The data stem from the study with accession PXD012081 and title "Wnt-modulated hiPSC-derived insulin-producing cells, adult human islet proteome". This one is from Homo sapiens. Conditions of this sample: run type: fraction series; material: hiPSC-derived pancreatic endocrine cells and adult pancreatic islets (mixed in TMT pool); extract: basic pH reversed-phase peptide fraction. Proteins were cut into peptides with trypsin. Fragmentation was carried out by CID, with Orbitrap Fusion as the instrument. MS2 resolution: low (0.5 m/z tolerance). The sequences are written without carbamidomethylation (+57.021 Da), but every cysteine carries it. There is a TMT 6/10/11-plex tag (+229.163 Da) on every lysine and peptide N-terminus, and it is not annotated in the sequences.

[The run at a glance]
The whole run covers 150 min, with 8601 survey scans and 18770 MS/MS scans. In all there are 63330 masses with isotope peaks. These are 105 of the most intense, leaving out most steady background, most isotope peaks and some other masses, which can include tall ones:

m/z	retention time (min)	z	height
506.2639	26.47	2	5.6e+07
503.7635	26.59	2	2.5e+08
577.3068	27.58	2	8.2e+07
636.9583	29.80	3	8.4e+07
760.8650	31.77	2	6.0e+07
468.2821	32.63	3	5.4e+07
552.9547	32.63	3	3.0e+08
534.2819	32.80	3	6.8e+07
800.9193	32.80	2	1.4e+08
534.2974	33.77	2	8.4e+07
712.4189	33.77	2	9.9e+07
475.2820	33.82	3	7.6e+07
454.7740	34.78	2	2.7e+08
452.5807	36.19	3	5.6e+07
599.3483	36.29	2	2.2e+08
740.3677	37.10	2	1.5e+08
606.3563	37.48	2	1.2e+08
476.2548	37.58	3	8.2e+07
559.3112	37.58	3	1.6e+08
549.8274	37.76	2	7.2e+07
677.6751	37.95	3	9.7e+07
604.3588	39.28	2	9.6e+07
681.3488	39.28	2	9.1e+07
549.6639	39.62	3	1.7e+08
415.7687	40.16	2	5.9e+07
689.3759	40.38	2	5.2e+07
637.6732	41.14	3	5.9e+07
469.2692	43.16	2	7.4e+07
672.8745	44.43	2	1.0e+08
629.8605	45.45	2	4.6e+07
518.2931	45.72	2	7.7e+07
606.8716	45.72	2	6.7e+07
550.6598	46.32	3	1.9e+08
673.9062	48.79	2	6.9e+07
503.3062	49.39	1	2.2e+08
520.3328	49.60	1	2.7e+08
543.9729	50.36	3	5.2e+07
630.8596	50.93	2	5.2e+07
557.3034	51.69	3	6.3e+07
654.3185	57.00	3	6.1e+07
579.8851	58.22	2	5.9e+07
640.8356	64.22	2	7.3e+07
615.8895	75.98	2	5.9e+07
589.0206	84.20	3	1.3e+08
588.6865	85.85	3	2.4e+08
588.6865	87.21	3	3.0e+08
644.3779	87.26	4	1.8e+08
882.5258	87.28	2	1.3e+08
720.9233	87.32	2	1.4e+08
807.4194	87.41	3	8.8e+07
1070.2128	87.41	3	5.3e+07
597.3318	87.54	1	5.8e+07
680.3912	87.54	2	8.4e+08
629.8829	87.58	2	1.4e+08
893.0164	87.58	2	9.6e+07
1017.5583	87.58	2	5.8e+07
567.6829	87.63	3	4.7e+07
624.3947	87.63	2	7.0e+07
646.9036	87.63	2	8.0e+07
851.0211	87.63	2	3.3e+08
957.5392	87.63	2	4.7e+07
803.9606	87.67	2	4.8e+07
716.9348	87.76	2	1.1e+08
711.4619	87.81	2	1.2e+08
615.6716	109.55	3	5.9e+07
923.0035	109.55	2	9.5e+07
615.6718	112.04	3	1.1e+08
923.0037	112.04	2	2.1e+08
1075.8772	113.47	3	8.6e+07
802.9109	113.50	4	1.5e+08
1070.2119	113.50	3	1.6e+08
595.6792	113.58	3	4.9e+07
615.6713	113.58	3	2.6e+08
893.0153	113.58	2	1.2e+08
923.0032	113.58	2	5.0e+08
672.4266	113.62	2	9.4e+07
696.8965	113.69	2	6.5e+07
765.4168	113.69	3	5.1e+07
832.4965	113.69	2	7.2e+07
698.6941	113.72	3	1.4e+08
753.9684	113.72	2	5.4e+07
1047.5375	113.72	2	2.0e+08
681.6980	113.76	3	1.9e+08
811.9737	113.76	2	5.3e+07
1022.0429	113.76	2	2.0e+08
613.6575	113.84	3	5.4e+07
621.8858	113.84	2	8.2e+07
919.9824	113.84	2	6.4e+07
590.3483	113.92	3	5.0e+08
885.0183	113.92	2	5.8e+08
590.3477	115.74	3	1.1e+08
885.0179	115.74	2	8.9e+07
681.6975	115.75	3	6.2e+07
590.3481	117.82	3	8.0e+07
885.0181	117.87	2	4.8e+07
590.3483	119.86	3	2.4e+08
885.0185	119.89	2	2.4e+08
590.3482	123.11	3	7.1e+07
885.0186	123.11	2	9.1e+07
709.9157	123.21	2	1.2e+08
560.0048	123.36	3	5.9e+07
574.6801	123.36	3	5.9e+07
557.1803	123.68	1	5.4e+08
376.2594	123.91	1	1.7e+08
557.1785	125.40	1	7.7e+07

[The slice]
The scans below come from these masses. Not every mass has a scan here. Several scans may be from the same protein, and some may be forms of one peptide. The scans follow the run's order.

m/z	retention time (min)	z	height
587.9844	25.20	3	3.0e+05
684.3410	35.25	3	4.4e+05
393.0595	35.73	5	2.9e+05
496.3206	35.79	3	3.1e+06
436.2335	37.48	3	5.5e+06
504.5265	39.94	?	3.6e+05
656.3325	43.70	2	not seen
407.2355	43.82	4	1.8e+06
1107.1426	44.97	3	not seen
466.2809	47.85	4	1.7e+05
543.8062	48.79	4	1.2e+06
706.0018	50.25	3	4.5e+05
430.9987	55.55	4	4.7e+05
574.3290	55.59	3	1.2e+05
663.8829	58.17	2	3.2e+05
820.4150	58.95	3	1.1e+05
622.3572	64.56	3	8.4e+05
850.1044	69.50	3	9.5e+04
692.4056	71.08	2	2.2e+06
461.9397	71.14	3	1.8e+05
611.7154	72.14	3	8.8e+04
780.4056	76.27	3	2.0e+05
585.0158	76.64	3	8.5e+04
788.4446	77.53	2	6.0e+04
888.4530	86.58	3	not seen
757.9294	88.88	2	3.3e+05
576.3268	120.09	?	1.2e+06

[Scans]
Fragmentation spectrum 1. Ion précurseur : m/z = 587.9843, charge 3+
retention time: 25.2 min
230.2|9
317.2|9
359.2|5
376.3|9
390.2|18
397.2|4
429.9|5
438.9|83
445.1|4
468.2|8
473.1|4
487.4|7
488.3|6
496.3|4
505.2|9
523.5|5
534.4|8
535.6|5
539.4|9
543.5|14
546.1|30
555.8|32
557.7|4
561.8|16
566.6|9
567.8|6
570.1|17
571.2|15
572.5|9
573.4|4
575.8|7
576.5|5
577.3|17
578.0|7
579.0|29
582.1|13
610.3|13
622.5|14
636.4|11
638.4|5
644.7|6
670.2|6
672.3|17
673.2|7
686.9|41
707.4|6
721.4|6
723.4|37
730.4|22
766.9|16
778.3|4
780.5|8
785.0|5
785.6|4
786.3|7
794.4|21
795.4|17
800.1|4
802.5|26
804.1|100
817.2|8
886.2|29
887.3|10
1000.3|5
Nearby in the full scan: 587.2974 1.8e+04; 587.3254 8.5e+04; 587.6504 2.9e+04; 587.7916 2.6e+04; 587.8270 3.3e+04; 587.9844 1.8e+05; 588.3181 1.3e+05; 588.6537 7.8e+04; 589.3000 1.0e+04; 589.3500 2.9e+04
Assigned peaks: 390.2 = y_3; 438.9 = y_5++; 496.3 = y_6++; 546.1 = y_7++; 610.3 = y_8++; 723.4 = y_10++; 317.2 = b_1; 672.3 = b_4; 622.5 = b_7++; 686.9 = b_8++; 730.4 = b_9++; 794.4 = b_10++; 582.1 = parent-H2O+++; 673.2 = b_4 iso1
Possible sequences:
1. SPEEVDKESQR | 0.99
Protein: Nestin (NES, P48681)

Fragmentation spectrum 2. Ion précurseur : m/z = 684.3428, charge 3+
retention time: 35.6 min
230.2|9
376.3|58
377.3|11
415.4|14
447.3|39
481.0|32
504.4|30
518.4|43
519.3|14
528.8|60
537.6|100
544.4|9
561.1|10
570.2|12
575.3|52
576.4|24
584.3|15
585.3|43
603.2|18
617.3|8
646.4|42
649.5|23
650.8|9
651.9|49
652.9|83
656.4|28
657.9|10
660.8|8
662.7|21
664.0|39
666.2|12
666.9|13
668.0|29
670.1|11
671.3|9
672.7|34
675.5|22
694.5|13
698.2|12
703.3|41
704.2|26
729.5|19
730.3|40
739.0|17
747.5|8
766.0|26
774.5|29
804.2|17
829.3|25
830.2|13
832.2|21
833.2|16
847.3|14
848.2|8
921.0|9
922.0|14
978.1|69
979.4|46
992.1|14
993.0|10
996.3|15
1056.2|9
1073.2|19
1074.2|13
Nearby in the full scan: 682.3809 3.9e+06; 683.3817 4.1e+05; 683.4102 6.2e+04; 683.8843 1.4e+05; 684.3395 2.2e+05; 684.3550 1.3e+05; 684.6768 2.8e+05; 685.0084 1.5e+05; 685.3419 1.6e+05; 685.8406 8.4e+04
Assigned peaks: 376.3 = y_1; 504.4 = y_2; 575.3 = y_3; 646.4 = y_4; 747.5 = y_5; 537.6 = y_8++; 652.9 = b_10++; 703.3 = b_11++; 739.0 = b_12++; 774.5 = b_13++; 694.5 = b_11-H2O++; 377.3 = y_1 iso1; 576.4 = y_3 iso1
Possible sequences:
1. N[Deamidated]TDQASMPDNTAAQK | 0.85
2. NTDQ[Deamidated]ASMPDNTAAQK | 0.10
The peaks do not settle the modification site.
Protein: Myosin-9 (MYH9, P35579) (or a close relative)

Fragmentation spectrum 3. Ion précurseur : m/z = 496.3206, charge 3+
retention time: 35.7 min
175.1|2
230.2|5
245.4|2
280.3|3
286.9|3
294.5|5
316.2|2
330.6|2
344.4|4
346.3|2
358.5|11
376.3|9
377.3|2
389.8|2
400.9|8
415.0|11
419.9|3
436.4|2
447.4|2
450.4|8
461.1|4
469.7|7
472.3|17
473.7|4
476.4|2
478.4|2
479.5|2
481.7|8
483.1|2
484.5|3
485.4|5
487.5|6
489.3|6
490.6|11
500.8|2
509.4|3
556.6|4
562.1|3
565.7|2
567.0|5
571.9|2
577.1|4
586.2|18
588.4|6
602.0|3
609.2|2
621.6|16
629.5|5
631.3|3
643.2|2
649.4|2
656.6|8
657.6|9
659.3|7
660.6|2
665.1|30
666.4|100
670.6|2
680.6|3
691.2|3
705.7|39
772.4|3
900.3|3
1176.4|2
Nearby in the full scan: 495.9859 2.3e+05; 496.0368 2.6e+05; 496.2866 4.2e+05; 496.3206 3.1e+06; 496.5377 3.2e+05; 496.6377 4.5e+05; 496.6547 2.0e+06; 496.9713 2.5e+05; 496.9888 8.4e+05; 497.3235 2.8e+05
Assigned peaks: -
Possible sequences: no peptide assigned

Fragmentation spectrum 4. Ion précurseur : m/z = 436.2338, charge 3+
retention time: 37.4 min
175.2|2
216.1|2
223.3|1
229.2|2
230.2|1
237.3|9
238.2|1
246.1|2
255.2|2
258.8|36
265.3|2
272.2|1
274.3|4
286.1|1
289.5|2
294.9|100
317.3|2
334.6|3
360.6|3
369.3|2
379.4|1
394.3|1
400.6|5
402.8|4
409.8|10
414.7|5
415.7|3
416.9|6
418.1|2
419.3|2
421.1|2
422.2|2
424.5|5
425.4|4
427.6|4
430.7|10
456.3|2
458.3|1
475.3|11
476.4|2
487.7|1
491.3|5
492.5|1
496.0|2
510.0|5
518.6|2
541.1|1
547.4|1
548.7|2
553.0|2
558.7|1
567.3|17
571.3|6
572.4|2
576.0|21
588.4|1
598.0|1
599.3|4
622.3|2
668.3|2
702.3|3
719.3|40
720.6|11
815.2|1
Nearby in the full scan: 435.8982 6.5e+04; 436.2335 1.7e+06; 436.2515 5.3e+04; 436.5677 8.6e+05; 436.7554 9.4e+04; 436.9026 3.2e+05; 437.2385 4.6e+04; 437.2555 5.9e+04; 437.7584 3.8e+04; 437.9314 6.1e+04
Assigned peaks: 175.2 = y_1; 475.3 = y_3; 622.3 = y_4; 719.3 = y_5; 237.3 = b_2++; 294.9 = b_3++; 416.9 = b_5++; 510.0 = b_6++; 456.3 = b_2-NH3; 571.3 = b_3-NH3; 476.4 = y_3 iso1; 572.4 = b_3-NH3 iso1
Possible sequences:
1. SRDPFWNR | 0.99
Protein: Nuclear pore complex protein Nup155 (NUP155, O75694)

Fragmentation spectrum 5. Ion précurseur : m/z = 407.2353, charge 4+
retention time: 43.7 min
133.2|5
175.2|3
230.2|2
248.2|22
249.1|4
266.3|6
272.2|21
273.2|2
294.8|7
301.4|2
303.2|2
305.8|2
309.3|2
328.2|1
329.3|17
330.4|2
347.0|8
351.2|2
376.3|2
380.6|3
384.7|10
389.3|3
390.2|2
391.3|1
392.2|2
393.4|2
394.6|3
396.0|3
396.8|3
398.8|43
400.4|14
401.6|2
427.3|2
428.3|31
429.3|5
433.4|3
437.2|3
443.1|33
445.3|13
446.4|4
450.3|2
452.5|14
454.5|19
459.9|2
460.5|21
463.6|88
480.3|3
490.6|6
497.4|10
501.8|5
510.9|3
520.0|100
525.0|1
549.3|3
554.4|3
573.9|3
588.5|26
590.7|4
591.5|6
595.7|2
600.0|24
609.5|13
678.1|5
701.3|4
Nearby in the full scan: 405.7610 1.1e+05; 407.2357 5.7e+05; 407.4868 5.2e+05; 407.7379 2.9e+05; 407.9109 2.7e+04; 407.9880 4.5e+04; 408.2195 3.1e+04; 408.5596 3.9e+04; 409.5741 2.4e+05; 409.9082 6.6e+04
Assigned peaks: -
Possible sequences: unknown

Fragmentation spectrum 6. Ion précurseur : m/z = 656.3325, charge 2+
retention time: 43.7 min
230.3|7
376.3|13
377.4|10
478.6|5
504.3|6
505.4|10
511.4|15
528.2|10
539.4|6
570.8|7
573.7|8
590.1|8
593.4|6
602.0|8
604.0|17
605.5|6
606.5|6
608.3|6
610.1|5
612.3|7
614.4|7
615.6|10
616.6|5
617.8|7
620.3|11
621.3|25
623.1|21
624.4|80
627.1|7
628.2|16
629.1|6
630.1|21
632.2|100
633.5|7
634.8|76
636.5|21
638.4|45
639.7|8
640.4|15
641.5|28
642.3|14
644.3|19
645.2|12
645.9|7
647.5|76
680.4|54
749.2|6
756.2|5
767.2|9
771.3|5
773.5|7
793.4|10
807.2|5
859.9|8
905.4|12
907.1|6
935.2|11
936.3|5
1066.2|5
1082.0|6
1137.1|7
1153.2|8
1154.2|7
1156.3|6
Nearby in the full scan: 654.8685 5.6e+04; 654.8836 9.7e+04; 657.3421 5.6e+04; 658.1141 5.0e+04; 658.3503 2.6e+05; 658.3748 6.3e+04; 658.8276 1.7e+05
Assigned peaks: 632.2 = y_6; 935.2 = y_9; 680.4 = b_4; 767.2 = b_5; 528.2 = y_5-NH3; 647.5 = parent-H2O++; 936.3 = y_9 iso1
Possible sequences:
1. FTSDSPMAAR | 0.55
Protein: Smoothelin (SMTN, P53814), if the peptide is right

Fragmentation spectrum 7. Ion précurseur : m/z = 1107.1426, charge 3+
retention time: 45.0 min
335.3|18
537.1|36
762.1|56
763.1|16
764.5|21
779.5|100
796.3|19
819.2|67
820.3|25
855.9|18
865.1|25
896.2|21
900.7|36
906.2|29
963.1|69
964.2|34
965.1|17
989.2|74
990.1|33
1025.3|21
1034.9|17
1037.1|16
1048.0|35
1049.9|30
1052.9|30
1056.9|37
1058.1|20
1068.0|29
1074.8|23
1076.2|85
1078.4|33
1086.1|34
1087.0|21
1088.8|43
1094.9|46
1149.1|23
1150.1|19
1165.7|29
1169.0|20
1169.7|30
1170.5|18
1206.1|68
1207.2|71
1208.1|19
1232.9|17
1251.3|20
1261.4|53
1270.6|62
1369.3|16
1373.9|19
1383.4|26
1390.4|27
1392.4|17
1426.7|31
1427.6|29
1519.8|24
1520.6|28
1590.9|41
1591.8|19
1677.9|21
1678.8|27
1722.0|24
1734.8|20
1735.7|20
Assigned peaks: 537.1 = y_4; 762.1 = y_7; 819.2 = y_8; 906.2 = y_9; 963.1 = y_10; 1149.1 = y_12; 1206.1 = y_13; 1369.3 = y_14; 865.1 = y_19++; 900.7 = y_20++; 1165.7 = y_26++; 1270.6 = y_28++; 989.2 = b_8; 1261.4 = b_12; 1390.4 = b_13; 1734.8 = b_17; 896.2 = b_18++; 1056.9 = b_21++; 1207.2 = b_25++; 855.9 = y_19-H2O++; 1048.0 = b_21-H2O++; 1076.2 = b_9 or b_22-H2O++; 763.1 = y_7 iso1; 820.3 = y_8 iso1; 964.2 = y_10 iso1; 990.1 = b_8 iso1; 1150.1 = y_12 iso1; 1735.7 = b_17 iso1
Possible sequences:
1. SASCGSPLSGGAEEASGGTGYGGEGSGPGASDCR isolated at M+1 | 0.99
Protein: Ral guanine nucleotide dissociation stimulator-like 2 (RGL2, O15211)

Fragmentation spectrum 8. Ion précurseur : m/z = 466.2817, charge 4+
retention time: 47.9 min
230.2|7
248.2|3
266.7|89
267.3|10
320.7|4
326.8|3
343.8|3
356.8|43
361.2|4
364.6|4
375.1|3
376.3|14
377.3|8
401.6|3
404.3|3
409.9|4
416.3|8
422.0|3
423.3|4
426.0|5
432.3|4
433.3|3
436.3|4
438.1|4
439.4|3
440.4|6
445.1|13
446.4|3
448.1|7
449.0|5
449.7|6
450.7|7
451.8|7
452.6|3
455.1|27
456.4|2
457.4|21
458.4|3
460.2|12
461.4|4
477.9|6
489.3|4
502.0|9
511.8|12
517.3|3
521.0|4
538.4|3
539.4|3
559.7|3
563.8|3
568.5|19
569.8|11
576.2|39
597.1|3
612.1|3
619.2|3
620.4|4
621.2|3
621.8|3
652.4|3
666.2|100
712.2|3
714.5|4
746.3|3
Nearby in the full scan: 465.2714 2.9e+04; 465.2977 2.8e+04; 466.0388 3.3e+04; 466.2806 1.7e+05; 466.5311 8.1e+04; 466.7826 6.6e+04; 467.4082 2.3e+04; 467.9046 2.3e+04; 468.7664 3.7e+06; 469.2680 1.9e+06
Assigned peaks: -
Possible sequences: no peptide assigned

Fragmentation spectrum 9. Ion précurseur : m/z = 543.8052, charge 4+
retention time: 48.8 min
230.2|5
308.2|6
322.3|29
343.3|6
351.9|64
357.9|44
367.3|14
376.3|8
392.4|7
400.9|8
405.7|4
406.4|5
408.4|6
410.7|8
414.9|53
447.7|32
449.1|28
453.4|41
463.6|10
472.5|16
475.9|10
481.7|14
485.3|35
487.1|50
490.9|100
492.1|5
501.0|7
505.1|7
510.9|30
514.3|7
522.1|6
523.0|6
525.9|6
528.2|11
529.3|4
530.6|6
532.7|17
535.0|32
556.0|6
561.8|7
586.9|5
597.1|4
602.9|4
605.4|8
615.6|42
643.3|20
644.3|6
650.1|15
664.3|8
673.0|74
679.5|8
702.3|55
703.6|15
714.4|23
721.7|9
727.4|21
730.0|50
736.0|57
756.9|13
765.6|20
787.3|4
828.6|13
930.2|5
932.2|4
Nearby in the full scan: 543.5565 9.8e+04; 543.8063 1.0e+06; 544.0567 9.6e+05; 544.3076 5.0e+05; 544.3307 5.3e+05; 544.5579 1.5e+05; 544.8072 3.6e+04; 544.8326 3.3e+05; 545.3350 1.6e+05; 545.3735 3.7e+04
Assigned peaks: 376.3 = y_1; 605.4 = y_3; 702.3 = y_4; 351.9 = y_4++; 586.9 = y_6++; 615.6 = y_7++; 673.0 = y_8++; 449.1 = y_8+++; 730.0 = y_9++; 487.1 = y_9+++; 765.6 = y_10++; 510.9 = y_10+++; 367.3 = b_1; 514.3 = b_2; 643.3 = b_3; 322.3 = b_3++; 714.4 = b_4; 357.9 = b_4++; 828.6 = b_5; 414.9 = b_5++; 472.5 = b_6++; 501.0 = b_7++; 679.5 = b_8++; 453.4 = b_8+++; 736.0 = b_9++; 490.9 = b_9+++; 727.4 = b_9-NH3++ or b_9-H2O++; 644.3 = b_3 iso1
Possible sequences:
1. HFEANN[Deamidated]GKLPDNK | 0.95
Protein: Leucine--tRNA ligase, cytoplasmic (LARS1, Q9P2J5)

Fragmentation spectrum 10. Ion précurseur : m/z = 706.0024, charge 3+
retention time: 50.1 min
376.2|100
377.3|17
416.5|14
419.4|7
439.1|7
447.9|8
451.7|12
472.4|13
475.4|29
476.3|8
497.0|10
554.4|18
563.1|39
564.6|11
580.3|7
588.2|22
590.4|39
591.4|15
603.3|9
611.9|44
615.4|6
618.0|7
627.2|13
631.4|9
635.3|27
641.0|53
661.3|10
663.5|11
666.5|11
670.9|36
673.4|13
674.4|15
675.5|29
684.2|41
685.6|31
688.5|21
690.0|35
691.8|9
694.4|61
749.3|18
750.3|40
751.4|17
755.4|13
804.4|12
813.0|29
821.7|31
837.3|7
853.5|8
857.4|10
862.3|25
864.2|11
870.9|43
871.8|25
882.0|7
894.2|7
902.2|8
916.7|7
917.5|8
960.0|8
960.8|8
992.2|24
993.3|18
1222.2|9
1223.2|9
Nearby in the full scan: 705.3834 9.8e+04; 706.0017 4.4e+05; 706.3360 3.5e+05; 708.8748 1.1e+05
Assigned peaks: 376.2 = y_1; 475.4 = y_2; 590.4 = y_3; 750.3 = y_4; 837.3 = y_5; 419.4 = y_5++; 447.9 = y_6++; 563.1 = y_8++; 627.2 = y_9++; 472.4 = b_2; 635.3 = b_3; 749.3 = b_4; 554.4 = b_7++; 611.9 = b_8++; 821.7 = b_12++; 870.9 = b_13++; 631.4 = b_9-H2O++; 684.2 = y_10++ or b_10++; 377.3 = y_1 iso1; 476.3 = y_2 iso1; 591.4 = y_3 iso1; 751.4 = y_4 iso1
Possible sequences:
1. IEYNDQN[Deamidated]DGSCDVK | 0.70
2. IEYNDQ[Deamidated]NDGSCDVK | 0.25
The peaks do not settle the modification site.
Protein: Filamin-B (FLNB, O75369)

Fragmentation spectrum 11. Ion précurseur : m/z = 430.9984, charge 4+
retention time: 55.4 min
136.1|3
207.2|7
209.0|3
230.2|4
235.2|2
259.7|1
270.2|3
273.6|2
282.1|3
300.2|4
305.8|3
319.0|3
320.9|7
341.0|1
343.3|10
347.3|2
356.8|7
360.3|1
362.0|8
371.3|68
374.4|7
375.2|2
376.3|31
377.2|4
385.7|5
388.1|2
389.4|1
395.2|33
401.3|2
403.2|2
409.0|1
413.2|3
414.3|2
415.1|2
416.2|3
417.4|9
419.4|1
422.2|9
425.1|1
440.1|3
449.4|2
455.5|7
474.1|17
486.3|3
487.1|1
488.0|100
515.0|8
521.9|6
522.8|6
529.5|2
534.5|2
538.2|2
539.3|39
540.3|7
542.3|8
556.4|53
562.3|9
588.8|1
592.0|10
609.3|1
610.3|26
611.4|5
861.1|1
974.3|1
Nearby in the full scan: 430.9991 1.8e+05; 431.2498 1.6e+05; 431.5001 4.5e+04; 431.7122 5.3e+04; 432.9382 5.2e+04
Assigned peaks: 376.3 = y_1; 539.3 = y_2; 270.2 = y_2++; 610.3 = y_3; 374.4 = y_4++; 515.0 = y_7++; 347.3 = b_3++; 488.0 = b_6++; 556.4 = b_7++; 371.3 = b_7+++; 592.0 = b_8++; 395.2 = b_8+++; 422.2 = b_5-H2O++ or y_5-NH3++; 136.1 = immonium Y; 377.2 = y_1 iso1; 540.3 = y_2 iso1; 611.4 = y_3 iso1
Possible sequences:
1. RCFPAIHAYK | 0.99
Protein: Choline transporter-like protein 2 (SLC44A2, Q8IWA5)

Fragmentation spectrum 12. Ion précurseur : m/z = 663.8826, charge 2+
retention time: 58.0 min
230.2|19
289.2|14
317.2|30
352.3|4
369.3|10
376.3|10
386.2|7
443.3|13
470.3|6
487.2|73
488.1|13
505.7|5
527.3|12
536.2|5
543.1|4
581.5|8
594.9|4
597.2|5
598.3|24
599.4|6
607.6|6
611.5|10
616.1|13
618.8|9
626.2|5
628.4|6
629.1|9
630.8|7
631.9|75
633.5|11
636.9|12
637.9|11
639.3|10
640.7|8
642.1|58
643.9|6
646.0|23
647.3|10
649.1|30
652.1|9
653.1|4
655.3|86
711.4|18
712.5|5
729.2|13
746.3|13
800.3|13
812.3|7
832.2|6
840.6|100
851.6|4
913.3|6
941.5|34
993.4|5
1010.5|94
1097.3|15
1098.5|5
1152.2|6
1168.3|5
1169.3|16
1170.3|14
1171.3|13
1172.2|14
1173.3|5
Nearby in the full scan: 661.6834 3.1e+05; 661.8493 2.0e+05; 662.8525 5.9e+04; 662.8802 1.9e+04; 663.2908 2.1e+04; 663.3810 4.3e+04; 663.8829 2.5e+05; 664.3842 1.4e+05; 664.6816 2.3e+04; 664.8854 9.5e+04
Assigned peaks: 487.2 = y_4; 616.1 = y_5; 729.2 = y_6; 800.3 = y_7; 1010.5 = y_9; 505.7 = y_9++; 317.2 = b_1; 527.3 = b_3; 598.3 = b_4; 711.4 = b_5; 840.6 = b_6; 941.5 = b_7; 369.3 = y_3-NH3; 470.3 = y_4-NH3; 993.4 = y_9-NH3; 289.2 = y_2 or a_1; 655.3 = parent-H2O++; 488.1 = y_4 iso1
Possible sequences:
1. SPLALETPNR | 0.99
Protein: Terminal uridylyltransferase 4 (TUT4, Q5TAX3)

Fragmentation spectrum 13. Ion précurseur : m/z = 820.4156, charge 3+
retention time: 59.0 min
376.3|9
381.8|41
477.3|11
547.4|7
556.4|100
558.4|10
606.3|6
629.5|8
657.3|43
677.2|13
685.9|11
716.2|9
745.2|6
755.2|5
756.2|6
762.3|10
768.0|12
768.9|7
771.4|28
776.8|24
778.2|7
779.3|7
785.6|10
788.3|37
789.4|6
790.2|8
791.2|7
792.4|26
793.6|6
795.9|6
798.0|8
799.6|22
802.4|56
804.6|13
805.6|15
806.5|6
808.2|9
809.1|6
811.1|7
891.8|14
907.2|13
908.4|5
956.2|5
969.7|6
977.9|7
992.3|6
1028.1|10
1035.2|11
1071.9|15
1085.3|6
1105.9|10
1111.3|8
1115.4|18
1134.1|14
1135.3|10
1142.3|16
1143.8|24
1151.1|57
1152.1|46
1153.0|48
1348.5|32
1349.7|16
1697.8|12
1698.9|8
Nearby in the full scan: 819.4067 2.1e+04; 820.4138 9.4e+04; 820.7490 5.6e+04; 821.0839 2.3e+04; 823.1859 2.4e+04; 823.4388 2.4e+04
Assigned peaks: 376.3 = y_1; 477.3 = y_2; 606.3 = y_3; 762.3 = y_4; 381.8 = y_4++; 1111.3 = y_7; 556.4 = y_7++; 776.8 = y_11++; 891.8 = y_13++; 956.2 = y_14++; 1028.1 = y_16++; 685.9 = y_16+++; 1071.9 = y_17++; 677.2 = b_5; 778.2 = b_6; 907.2 = b_7; 1035.2 = b_8; 1348.5 = b_11; 1697.8 = b_14; 992.3 = b_16++; 745.2 = y_4-NH3; 768.0 = y_11-H2O++; 1698.9 = b_14 iso1
Possible sequences:
1. SSGSETEQVVDFSDRETK | 0.99
Protein: Histone acetyltransferase KAT7 (KAT7, O95251)

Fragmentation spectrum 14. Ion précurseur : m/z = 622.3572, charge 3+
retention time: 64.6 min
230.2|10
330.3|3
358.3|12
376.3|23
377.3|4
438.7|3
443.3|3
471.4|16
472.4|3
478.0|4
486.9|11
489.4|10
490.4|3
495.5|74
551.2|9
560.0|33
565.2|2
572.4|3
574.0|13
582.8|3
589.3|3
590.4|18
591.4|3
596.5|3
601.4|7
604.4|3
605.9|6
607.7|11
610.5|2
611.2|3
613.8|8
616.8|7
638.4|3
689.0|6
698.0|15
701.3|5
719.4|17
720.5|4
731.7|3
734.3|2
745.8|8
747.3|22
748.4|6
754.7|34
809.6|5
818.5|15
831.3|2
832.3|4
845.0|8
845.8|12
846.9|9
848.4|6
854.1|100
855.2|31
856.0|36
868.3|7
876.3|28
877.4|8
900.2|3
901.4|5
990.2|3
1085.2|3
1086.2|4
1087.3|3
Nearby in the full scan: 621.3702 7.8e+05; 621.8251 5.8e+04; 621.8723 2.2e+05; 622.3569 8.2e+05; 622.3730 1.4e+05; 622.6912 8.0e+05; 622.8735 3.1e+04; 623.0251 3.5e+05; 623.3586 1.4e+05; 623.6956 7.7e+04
Assigned peaks: 376.3 = y_1; 489.4 = y_2; 590.4 = y_3; 719.4 = y_4; 495.5 = y_6++; 560.0 = y_7++; 698.0 = y_9++; 754.7 = y_10++; 358.3 = b_1; 471.4 = b_2; 747.3 = b_4; 574.0 = b_7++; 638.4 = b_8++; 572.4 = y_3-H2O; 601.4 = b_3-NH3; 330.3 = a_1; 443.3 = a_2; 745.8 = b_10++ or y_10-H2O++; 377.3 = y_1 iso1; 490.4 = y_2 iso1; 591.4 = y_3 iso1; 720.5 = y_4 iso1; 748.4 = b_4 iso1
Possible sequences:
1. QIFEENRETLK | 0.99
Protein: Transmembrane protein 208 (TMEM208, Q9BTX3)

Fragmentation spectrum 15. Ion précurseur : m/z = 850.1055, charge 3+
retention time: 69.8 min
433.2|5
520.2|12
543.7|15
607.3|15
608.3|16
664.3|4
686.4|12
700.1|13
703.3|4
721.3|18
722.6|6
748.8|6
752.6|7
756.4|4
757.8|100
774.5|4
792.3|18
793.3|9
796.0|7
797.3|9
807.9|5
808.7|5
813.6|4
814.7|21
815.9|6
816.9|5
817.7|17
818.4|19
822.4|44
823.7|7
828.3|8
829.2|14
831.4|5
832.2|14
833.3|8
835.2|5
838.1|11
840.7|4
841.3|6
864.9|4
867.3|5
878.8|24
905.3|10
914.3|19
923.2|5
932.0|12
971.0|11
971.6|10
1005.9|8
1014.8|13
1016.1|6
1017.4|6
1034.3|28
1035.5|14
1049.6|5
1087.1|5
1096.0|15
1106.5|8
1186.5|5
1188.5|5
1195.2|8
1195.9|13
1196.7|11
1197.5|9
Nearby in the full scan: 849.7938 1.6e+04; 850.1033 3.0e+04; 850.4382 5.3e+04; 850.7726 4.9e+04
Assigned peaks: 433.2 = y_2; 520.2 = y_3; 607.3 = y_4; 721.3 = y_5; 792.3 = y_6; 932.0 = y_15++; 1096.0 = y_18++; 686.4 = b_4; 543.7 = b_7++; 608.3 = b_8++; 757.8 = b_11++; 822.4 = b_12++; 878.8 = b_13++; 914.3 = b_14++; 971.6 = b_15++; 703.3 = y_5-H2O; 797.3 = b_5-H2O; 748.8 = b_11-H2O++; 1005.9 = b_16-H2O++; 905.3 = y_7 or b_14-H2O++; 793.3 = y_6 iso1
Possible sequences:
1. Q[Deamidated]AQQERDELADEIANSSGK | 0.55
2. QAQQ[Deamidated]ERDELADEIANSSGK | 0.20
3. QAQ[Deamidated]QERDELADEIANSSGK | 0.15
The peaks do not settle the modification site.
Protein: Myosin-9 (MYH9, P35579)

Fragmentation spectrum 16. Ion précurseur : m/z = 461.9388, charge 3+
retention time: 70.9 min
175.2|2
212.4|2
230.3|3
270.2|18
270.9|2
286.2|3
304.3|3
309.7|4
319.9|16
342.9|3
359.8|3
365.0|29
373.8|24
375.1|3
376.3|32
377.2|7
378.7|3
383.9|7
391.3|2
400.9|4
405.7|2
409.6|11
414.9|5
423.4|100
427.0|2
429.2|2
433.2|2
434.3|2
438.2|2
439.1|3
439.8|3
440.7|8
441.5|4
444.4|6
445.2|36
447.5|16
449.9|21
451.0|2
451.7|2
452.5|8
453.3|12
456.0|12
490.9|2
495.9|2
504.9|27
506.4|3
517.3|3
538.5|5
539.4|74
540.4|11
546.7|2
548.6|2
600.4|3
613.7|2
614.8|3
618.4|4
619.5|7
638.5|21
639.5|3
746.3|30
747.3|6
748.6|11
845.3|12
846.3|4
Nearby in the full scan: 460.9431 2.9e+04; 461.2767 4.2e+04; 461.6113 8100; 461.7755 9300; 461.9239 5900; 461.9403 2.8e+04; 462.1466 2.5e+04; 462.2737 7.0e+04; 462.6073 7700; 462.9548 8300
Assigned peaks: 376.3 = y_1; 539.4 = y_2; 270.2 = y_2++; 638.5 = y_3; 319.9 = y_3++; 383.9 = y_4++; 517.3 = b_2; 618.4 = b_3; 746.3 = b_4; 373.8 = b_4++; 423.4 = b_5++; 504.9 = b_6++; 600.4 = b_3-H2O; 365.0 = b_4-H2O++; 456.0 = parent-H2O+++; 377.2 = y_1 iso1; 540.4 = y_2 iso1; 639.5 = y_3 iso1; 747.3 = b_4 iso1
Possible sequences:
1. TWTQVYK | 0.99
Protein: DNA topoisomerase 2-beta (TOP2B, Q02880)

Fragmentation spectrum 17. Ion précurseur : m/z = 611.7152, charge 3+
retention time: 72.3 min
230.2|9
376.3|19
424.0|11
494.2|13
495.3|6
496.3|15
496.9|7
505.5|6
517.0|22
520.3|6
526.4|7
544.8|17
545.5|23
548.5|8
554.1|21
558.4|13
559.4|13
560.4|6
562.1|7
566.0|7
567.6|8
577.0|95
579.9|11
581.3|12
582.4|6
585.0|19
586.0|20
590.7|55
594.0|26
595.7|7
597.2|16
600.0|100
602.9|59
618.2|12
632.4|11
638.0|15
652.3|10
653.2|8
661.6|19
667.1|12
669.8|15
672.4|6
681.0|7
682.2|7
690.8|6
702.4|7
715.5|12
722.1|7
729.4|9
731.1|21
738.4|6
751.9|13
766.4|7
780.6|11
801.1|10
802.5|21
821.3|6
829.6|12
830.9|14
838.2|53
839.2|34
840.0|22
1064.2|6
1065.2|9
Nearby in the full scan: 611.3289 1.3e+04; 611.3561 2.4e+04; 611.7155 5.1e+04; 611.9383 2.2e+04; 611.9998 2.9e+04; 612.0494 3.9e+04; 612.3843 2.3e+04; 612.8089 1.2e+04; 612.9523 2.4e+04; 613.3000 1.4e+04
Assigned peaks: 376.3 = y_1; 424.0 = y_3++; 517.0 = y_5++; 581.3 = y_6++; 638.0 = y_7++; 702.4 = y_8++; 751.9 = y_9++; 672.4 = b_4; 494.2 = b_7++; 729.4 = b_9++; 829.6 = y_3-NH3
Possible sequences:
1. TVEIEGEKIK | 0.90
Protein: Ras-related protein Rab-33A (RAB33A, Q14088)

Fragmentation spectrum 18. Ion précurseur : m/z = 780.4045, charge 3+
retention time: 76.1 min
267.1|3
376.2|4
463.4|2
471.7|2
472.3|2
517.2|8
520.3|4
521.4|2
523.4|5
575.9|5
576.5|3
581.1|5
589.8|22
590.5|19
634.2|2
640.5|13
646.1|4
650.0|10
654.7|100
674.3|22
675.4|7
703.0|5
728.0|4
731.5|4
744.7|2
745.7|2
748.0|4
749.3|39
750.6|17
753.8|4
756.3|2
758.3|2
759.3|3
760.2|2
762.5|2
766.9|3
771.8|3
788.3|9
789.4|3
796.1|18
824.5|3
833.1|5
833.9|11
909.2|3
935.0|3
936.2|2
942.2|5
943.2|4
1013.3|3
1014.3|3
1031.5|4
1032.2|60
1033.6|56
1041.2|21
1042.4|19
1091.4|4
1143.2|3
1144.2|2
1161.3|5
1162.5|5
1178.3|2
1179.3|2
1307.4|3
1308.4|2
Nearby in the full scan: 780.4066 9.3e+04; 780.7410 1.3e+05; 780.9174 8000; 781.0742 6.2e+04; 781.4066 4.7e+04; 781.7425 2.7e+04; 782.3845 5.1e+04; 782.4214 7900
Assigned peaks: 376.2 = y_1; 749.3 = y_4; 1032.2 = y_7; 650.0 = y_9++; 728.0 = y_11++; 833.9 = y_13++; 674.3 = b_4; 788.3 = b_5; 942.2 = b_7; 1041.2 = b_8; 1178.3 = b_9; 589.8 = b_9++; 1307.4 = b_10; 654.7 = b_10++; 796.1 = b_13++; 634.2 = y_3-H2O; 640.5 = y_9-H2O++; 675.4 = b_4 iso1; 789.4 = b_5 iso1; 943.2 = b_7 iso1; 1179.3 = b_9 iso1; 1308.4 = b_10 iso1
Possible sequences:
1. EISDNPGVHEPGEPEFK | 0.85
2. ELSDNPGVHEPGEPEFK | 0.15
Mass alone cannot separate the I and L versions.
Protein: Carboxypeptidase E (CPE, P16870) (or a close relative)

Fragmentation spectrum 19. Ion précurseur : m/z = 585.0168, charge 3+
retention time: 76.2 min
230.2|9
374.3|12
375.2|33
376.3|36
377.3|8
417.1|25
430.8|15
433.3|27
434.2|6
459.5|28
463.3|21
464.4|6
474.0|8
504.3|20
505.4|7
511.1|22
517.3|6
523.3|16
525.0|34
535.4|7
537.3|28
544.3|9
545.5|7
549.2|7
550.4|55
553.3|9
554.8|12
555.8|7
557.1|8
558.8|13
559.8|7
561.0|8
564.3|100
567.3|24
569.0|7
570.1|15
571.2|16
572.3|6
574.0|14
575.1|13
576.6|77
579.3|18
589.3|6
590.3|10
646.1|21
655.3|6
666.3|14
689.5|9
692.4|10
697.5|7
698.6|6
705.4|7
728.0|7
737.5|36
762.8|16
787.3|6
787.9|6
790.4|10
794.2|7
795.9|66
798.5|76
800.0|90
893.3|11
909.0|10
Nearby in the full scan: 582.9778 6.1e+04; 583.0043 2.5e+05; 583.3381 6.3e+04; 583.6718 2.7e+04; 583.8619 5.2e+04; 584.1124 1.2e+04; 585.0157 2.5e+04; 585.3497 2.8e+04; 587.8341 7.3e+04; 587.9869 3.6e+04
Assigned peaks: 376.3 = y_1; 463.3 = y_2; 576.6 = y_3; 705.4 = y_4; 374.3 = b_2++; 430.8 = b_3++; 459.5 = b_4++; 525.0 = b_5++; 589.3 = b_6++; 646.1 = b_7++; 689.5 = b_8++; 579.3 = parent-H2O+++; 377.3 = y_1 iso1; 464.4 = y_2 iso1
Possible sequences:
1. KCIGMELSK | 0.99
Protein: Oxysterol-binding protein-related protein 1 (OSBPL1A, Q9BXW6)

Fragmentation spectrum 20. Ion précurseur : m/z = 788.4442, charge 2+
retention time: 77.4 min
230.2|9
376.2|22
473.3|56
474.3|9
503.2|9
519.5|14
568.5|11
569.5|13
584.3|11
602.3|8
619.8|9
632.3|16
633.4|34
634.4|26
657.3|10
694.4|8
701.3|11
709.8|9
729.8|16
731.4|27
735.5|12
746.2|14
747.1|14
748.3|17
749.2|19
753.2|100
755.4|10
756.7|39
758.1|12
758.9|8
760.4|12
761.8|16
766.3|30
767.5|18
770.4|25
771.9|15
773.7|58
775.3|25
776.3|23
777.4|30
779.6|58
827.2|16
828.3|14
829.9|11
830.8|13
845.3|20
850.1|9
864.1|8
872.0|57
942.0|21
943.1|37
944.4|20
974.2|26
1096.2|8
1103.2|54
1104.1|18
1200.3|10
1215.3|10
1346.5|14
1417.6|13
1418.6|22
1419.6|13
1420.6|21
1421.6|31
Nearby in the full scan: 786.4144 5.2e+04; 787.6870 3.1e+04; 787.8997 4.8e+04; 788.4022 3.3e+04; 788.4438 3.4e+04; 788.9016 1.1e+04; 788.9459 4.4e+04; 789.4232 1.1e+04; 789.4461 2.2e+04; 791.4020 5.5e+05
Assigned peaks: 376.2 = y_1; 473.3 = y_2; 602.3 = y_3; 731.4 = y_4; 944.4 = y_6; 1215.3 = y_9; 632.3 = b_4; 746.2 = b_5; 845.3 = b_6; 974.2 = b_7; 1103.2 = b_8; 1200.3 = b_9; 584.3 = y_3-H2O; 827.2 = b_6-H2O; 779.6 = parent-H2O++; 474.3 = y_2 iso1; 1104.1 = b_8 iso1
Possible sequences:
1. MGTLNVEEPK | 0.99
Protein: Tudor domain-containing protein 3 (TDRD3, Q9H7E2)

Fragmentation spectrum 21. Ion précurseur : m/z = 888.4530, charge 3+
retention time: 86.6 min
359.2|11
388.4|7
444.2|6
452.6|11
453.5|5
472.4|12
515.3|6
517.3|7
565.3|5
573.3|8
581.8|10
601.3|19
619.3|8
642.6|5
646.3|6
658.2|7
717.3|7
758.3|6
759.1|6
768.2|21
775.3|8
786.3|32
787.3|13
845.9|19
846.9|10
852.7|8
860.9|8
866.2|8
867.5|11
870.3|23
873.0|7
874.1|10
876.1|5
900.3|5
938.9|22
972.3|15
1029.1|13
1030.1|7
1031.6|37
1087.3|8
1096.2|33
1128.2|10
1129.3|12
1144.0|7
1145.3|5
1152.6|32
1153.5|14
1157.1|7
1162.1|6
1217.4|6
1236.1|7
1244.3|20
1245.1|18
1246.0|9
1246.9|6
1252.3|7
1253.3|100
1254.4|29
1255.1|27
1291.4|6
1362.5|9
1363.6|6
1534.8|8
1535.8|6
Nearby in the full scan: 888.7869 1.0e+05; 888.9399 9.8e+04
Assigned peaks: -
Possible sequences: no reliable match

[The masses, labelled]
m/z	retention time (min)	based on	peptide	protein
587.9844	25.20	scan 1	SPEEVDKESQR	NES
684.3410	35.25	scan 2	N[Deamidated]TDQASMPDNTAAQK (site uncertain)	MYH9 (or a close relative)
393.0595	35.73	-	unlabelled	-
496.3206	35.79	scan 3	unlabelled	-
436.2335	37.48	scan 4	SRDPFWNR	NUP155
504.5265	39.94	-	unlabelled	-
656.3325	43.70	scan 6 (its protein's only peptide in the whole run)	FTSDSPMAAR (uncertain)	SMTN, if the peptide is right (rests on one peptide)
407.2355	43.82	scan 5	unlabelled	-
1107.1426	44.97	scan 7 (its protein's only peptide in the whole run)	SASCGSPLSGGAEEASGGTGYGGEGSGPGASDCR isolated at M+1	RGL2 (rests on one peptide)
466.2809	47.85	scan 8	unlabelled	-
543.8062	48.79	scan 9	HFEANN[Deamidated]GKLPDNK	LARS1
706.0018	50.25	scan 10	IEYNDQN[Deamidated]DGSCDVK (site uncertain)	FLNB
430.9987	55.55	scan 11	RCFPAIHAYK	SLC44A2
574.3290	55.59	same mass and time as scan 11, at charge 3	RCFPAIHAYK	SLC44A2
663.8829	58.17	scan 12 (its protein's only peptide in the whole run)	SPLALETPNR	TUT4 (rests on one peptide)
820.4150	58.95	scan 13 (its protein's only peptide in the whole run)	SSGSETEQVVDFSDRETK	KAT7 (rests on one peptide)
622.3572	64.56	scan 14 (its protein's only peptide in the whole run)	QIFEENRETLK	TMEM208 (rests on one peptide)
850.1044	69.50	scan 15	Q[Deamidated]AQQERDELADEIANSSGK (site uncertain)	MYH9
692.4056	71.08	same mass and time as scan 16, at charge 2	TWTQVYK	TOP2B
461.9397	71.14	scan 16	TWTQVYK	TOP2B
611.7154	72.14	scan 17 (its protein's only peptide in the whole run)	TVEIEGEKIK	RAB33A (rests on one peptide)
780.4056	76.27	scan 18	EISDNPGVHEPGEPEFK	CPE (or a close relative)
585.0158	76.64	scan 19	KCIGMELSK	OSBPL1A
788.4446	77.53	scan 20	MGTLNVEEPK	TDRD3
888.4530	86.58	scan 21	unlabelled	-
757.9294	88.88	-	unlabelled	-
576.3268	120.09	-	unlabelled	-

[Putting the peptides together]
- Scans 2 and 15: 2 peptides of Myosin-9 (MYH9, P35579). These scans cover residues 359-373 and 1698-1716 of its 1960 residues. 1 of the peptides could also come from a close relative.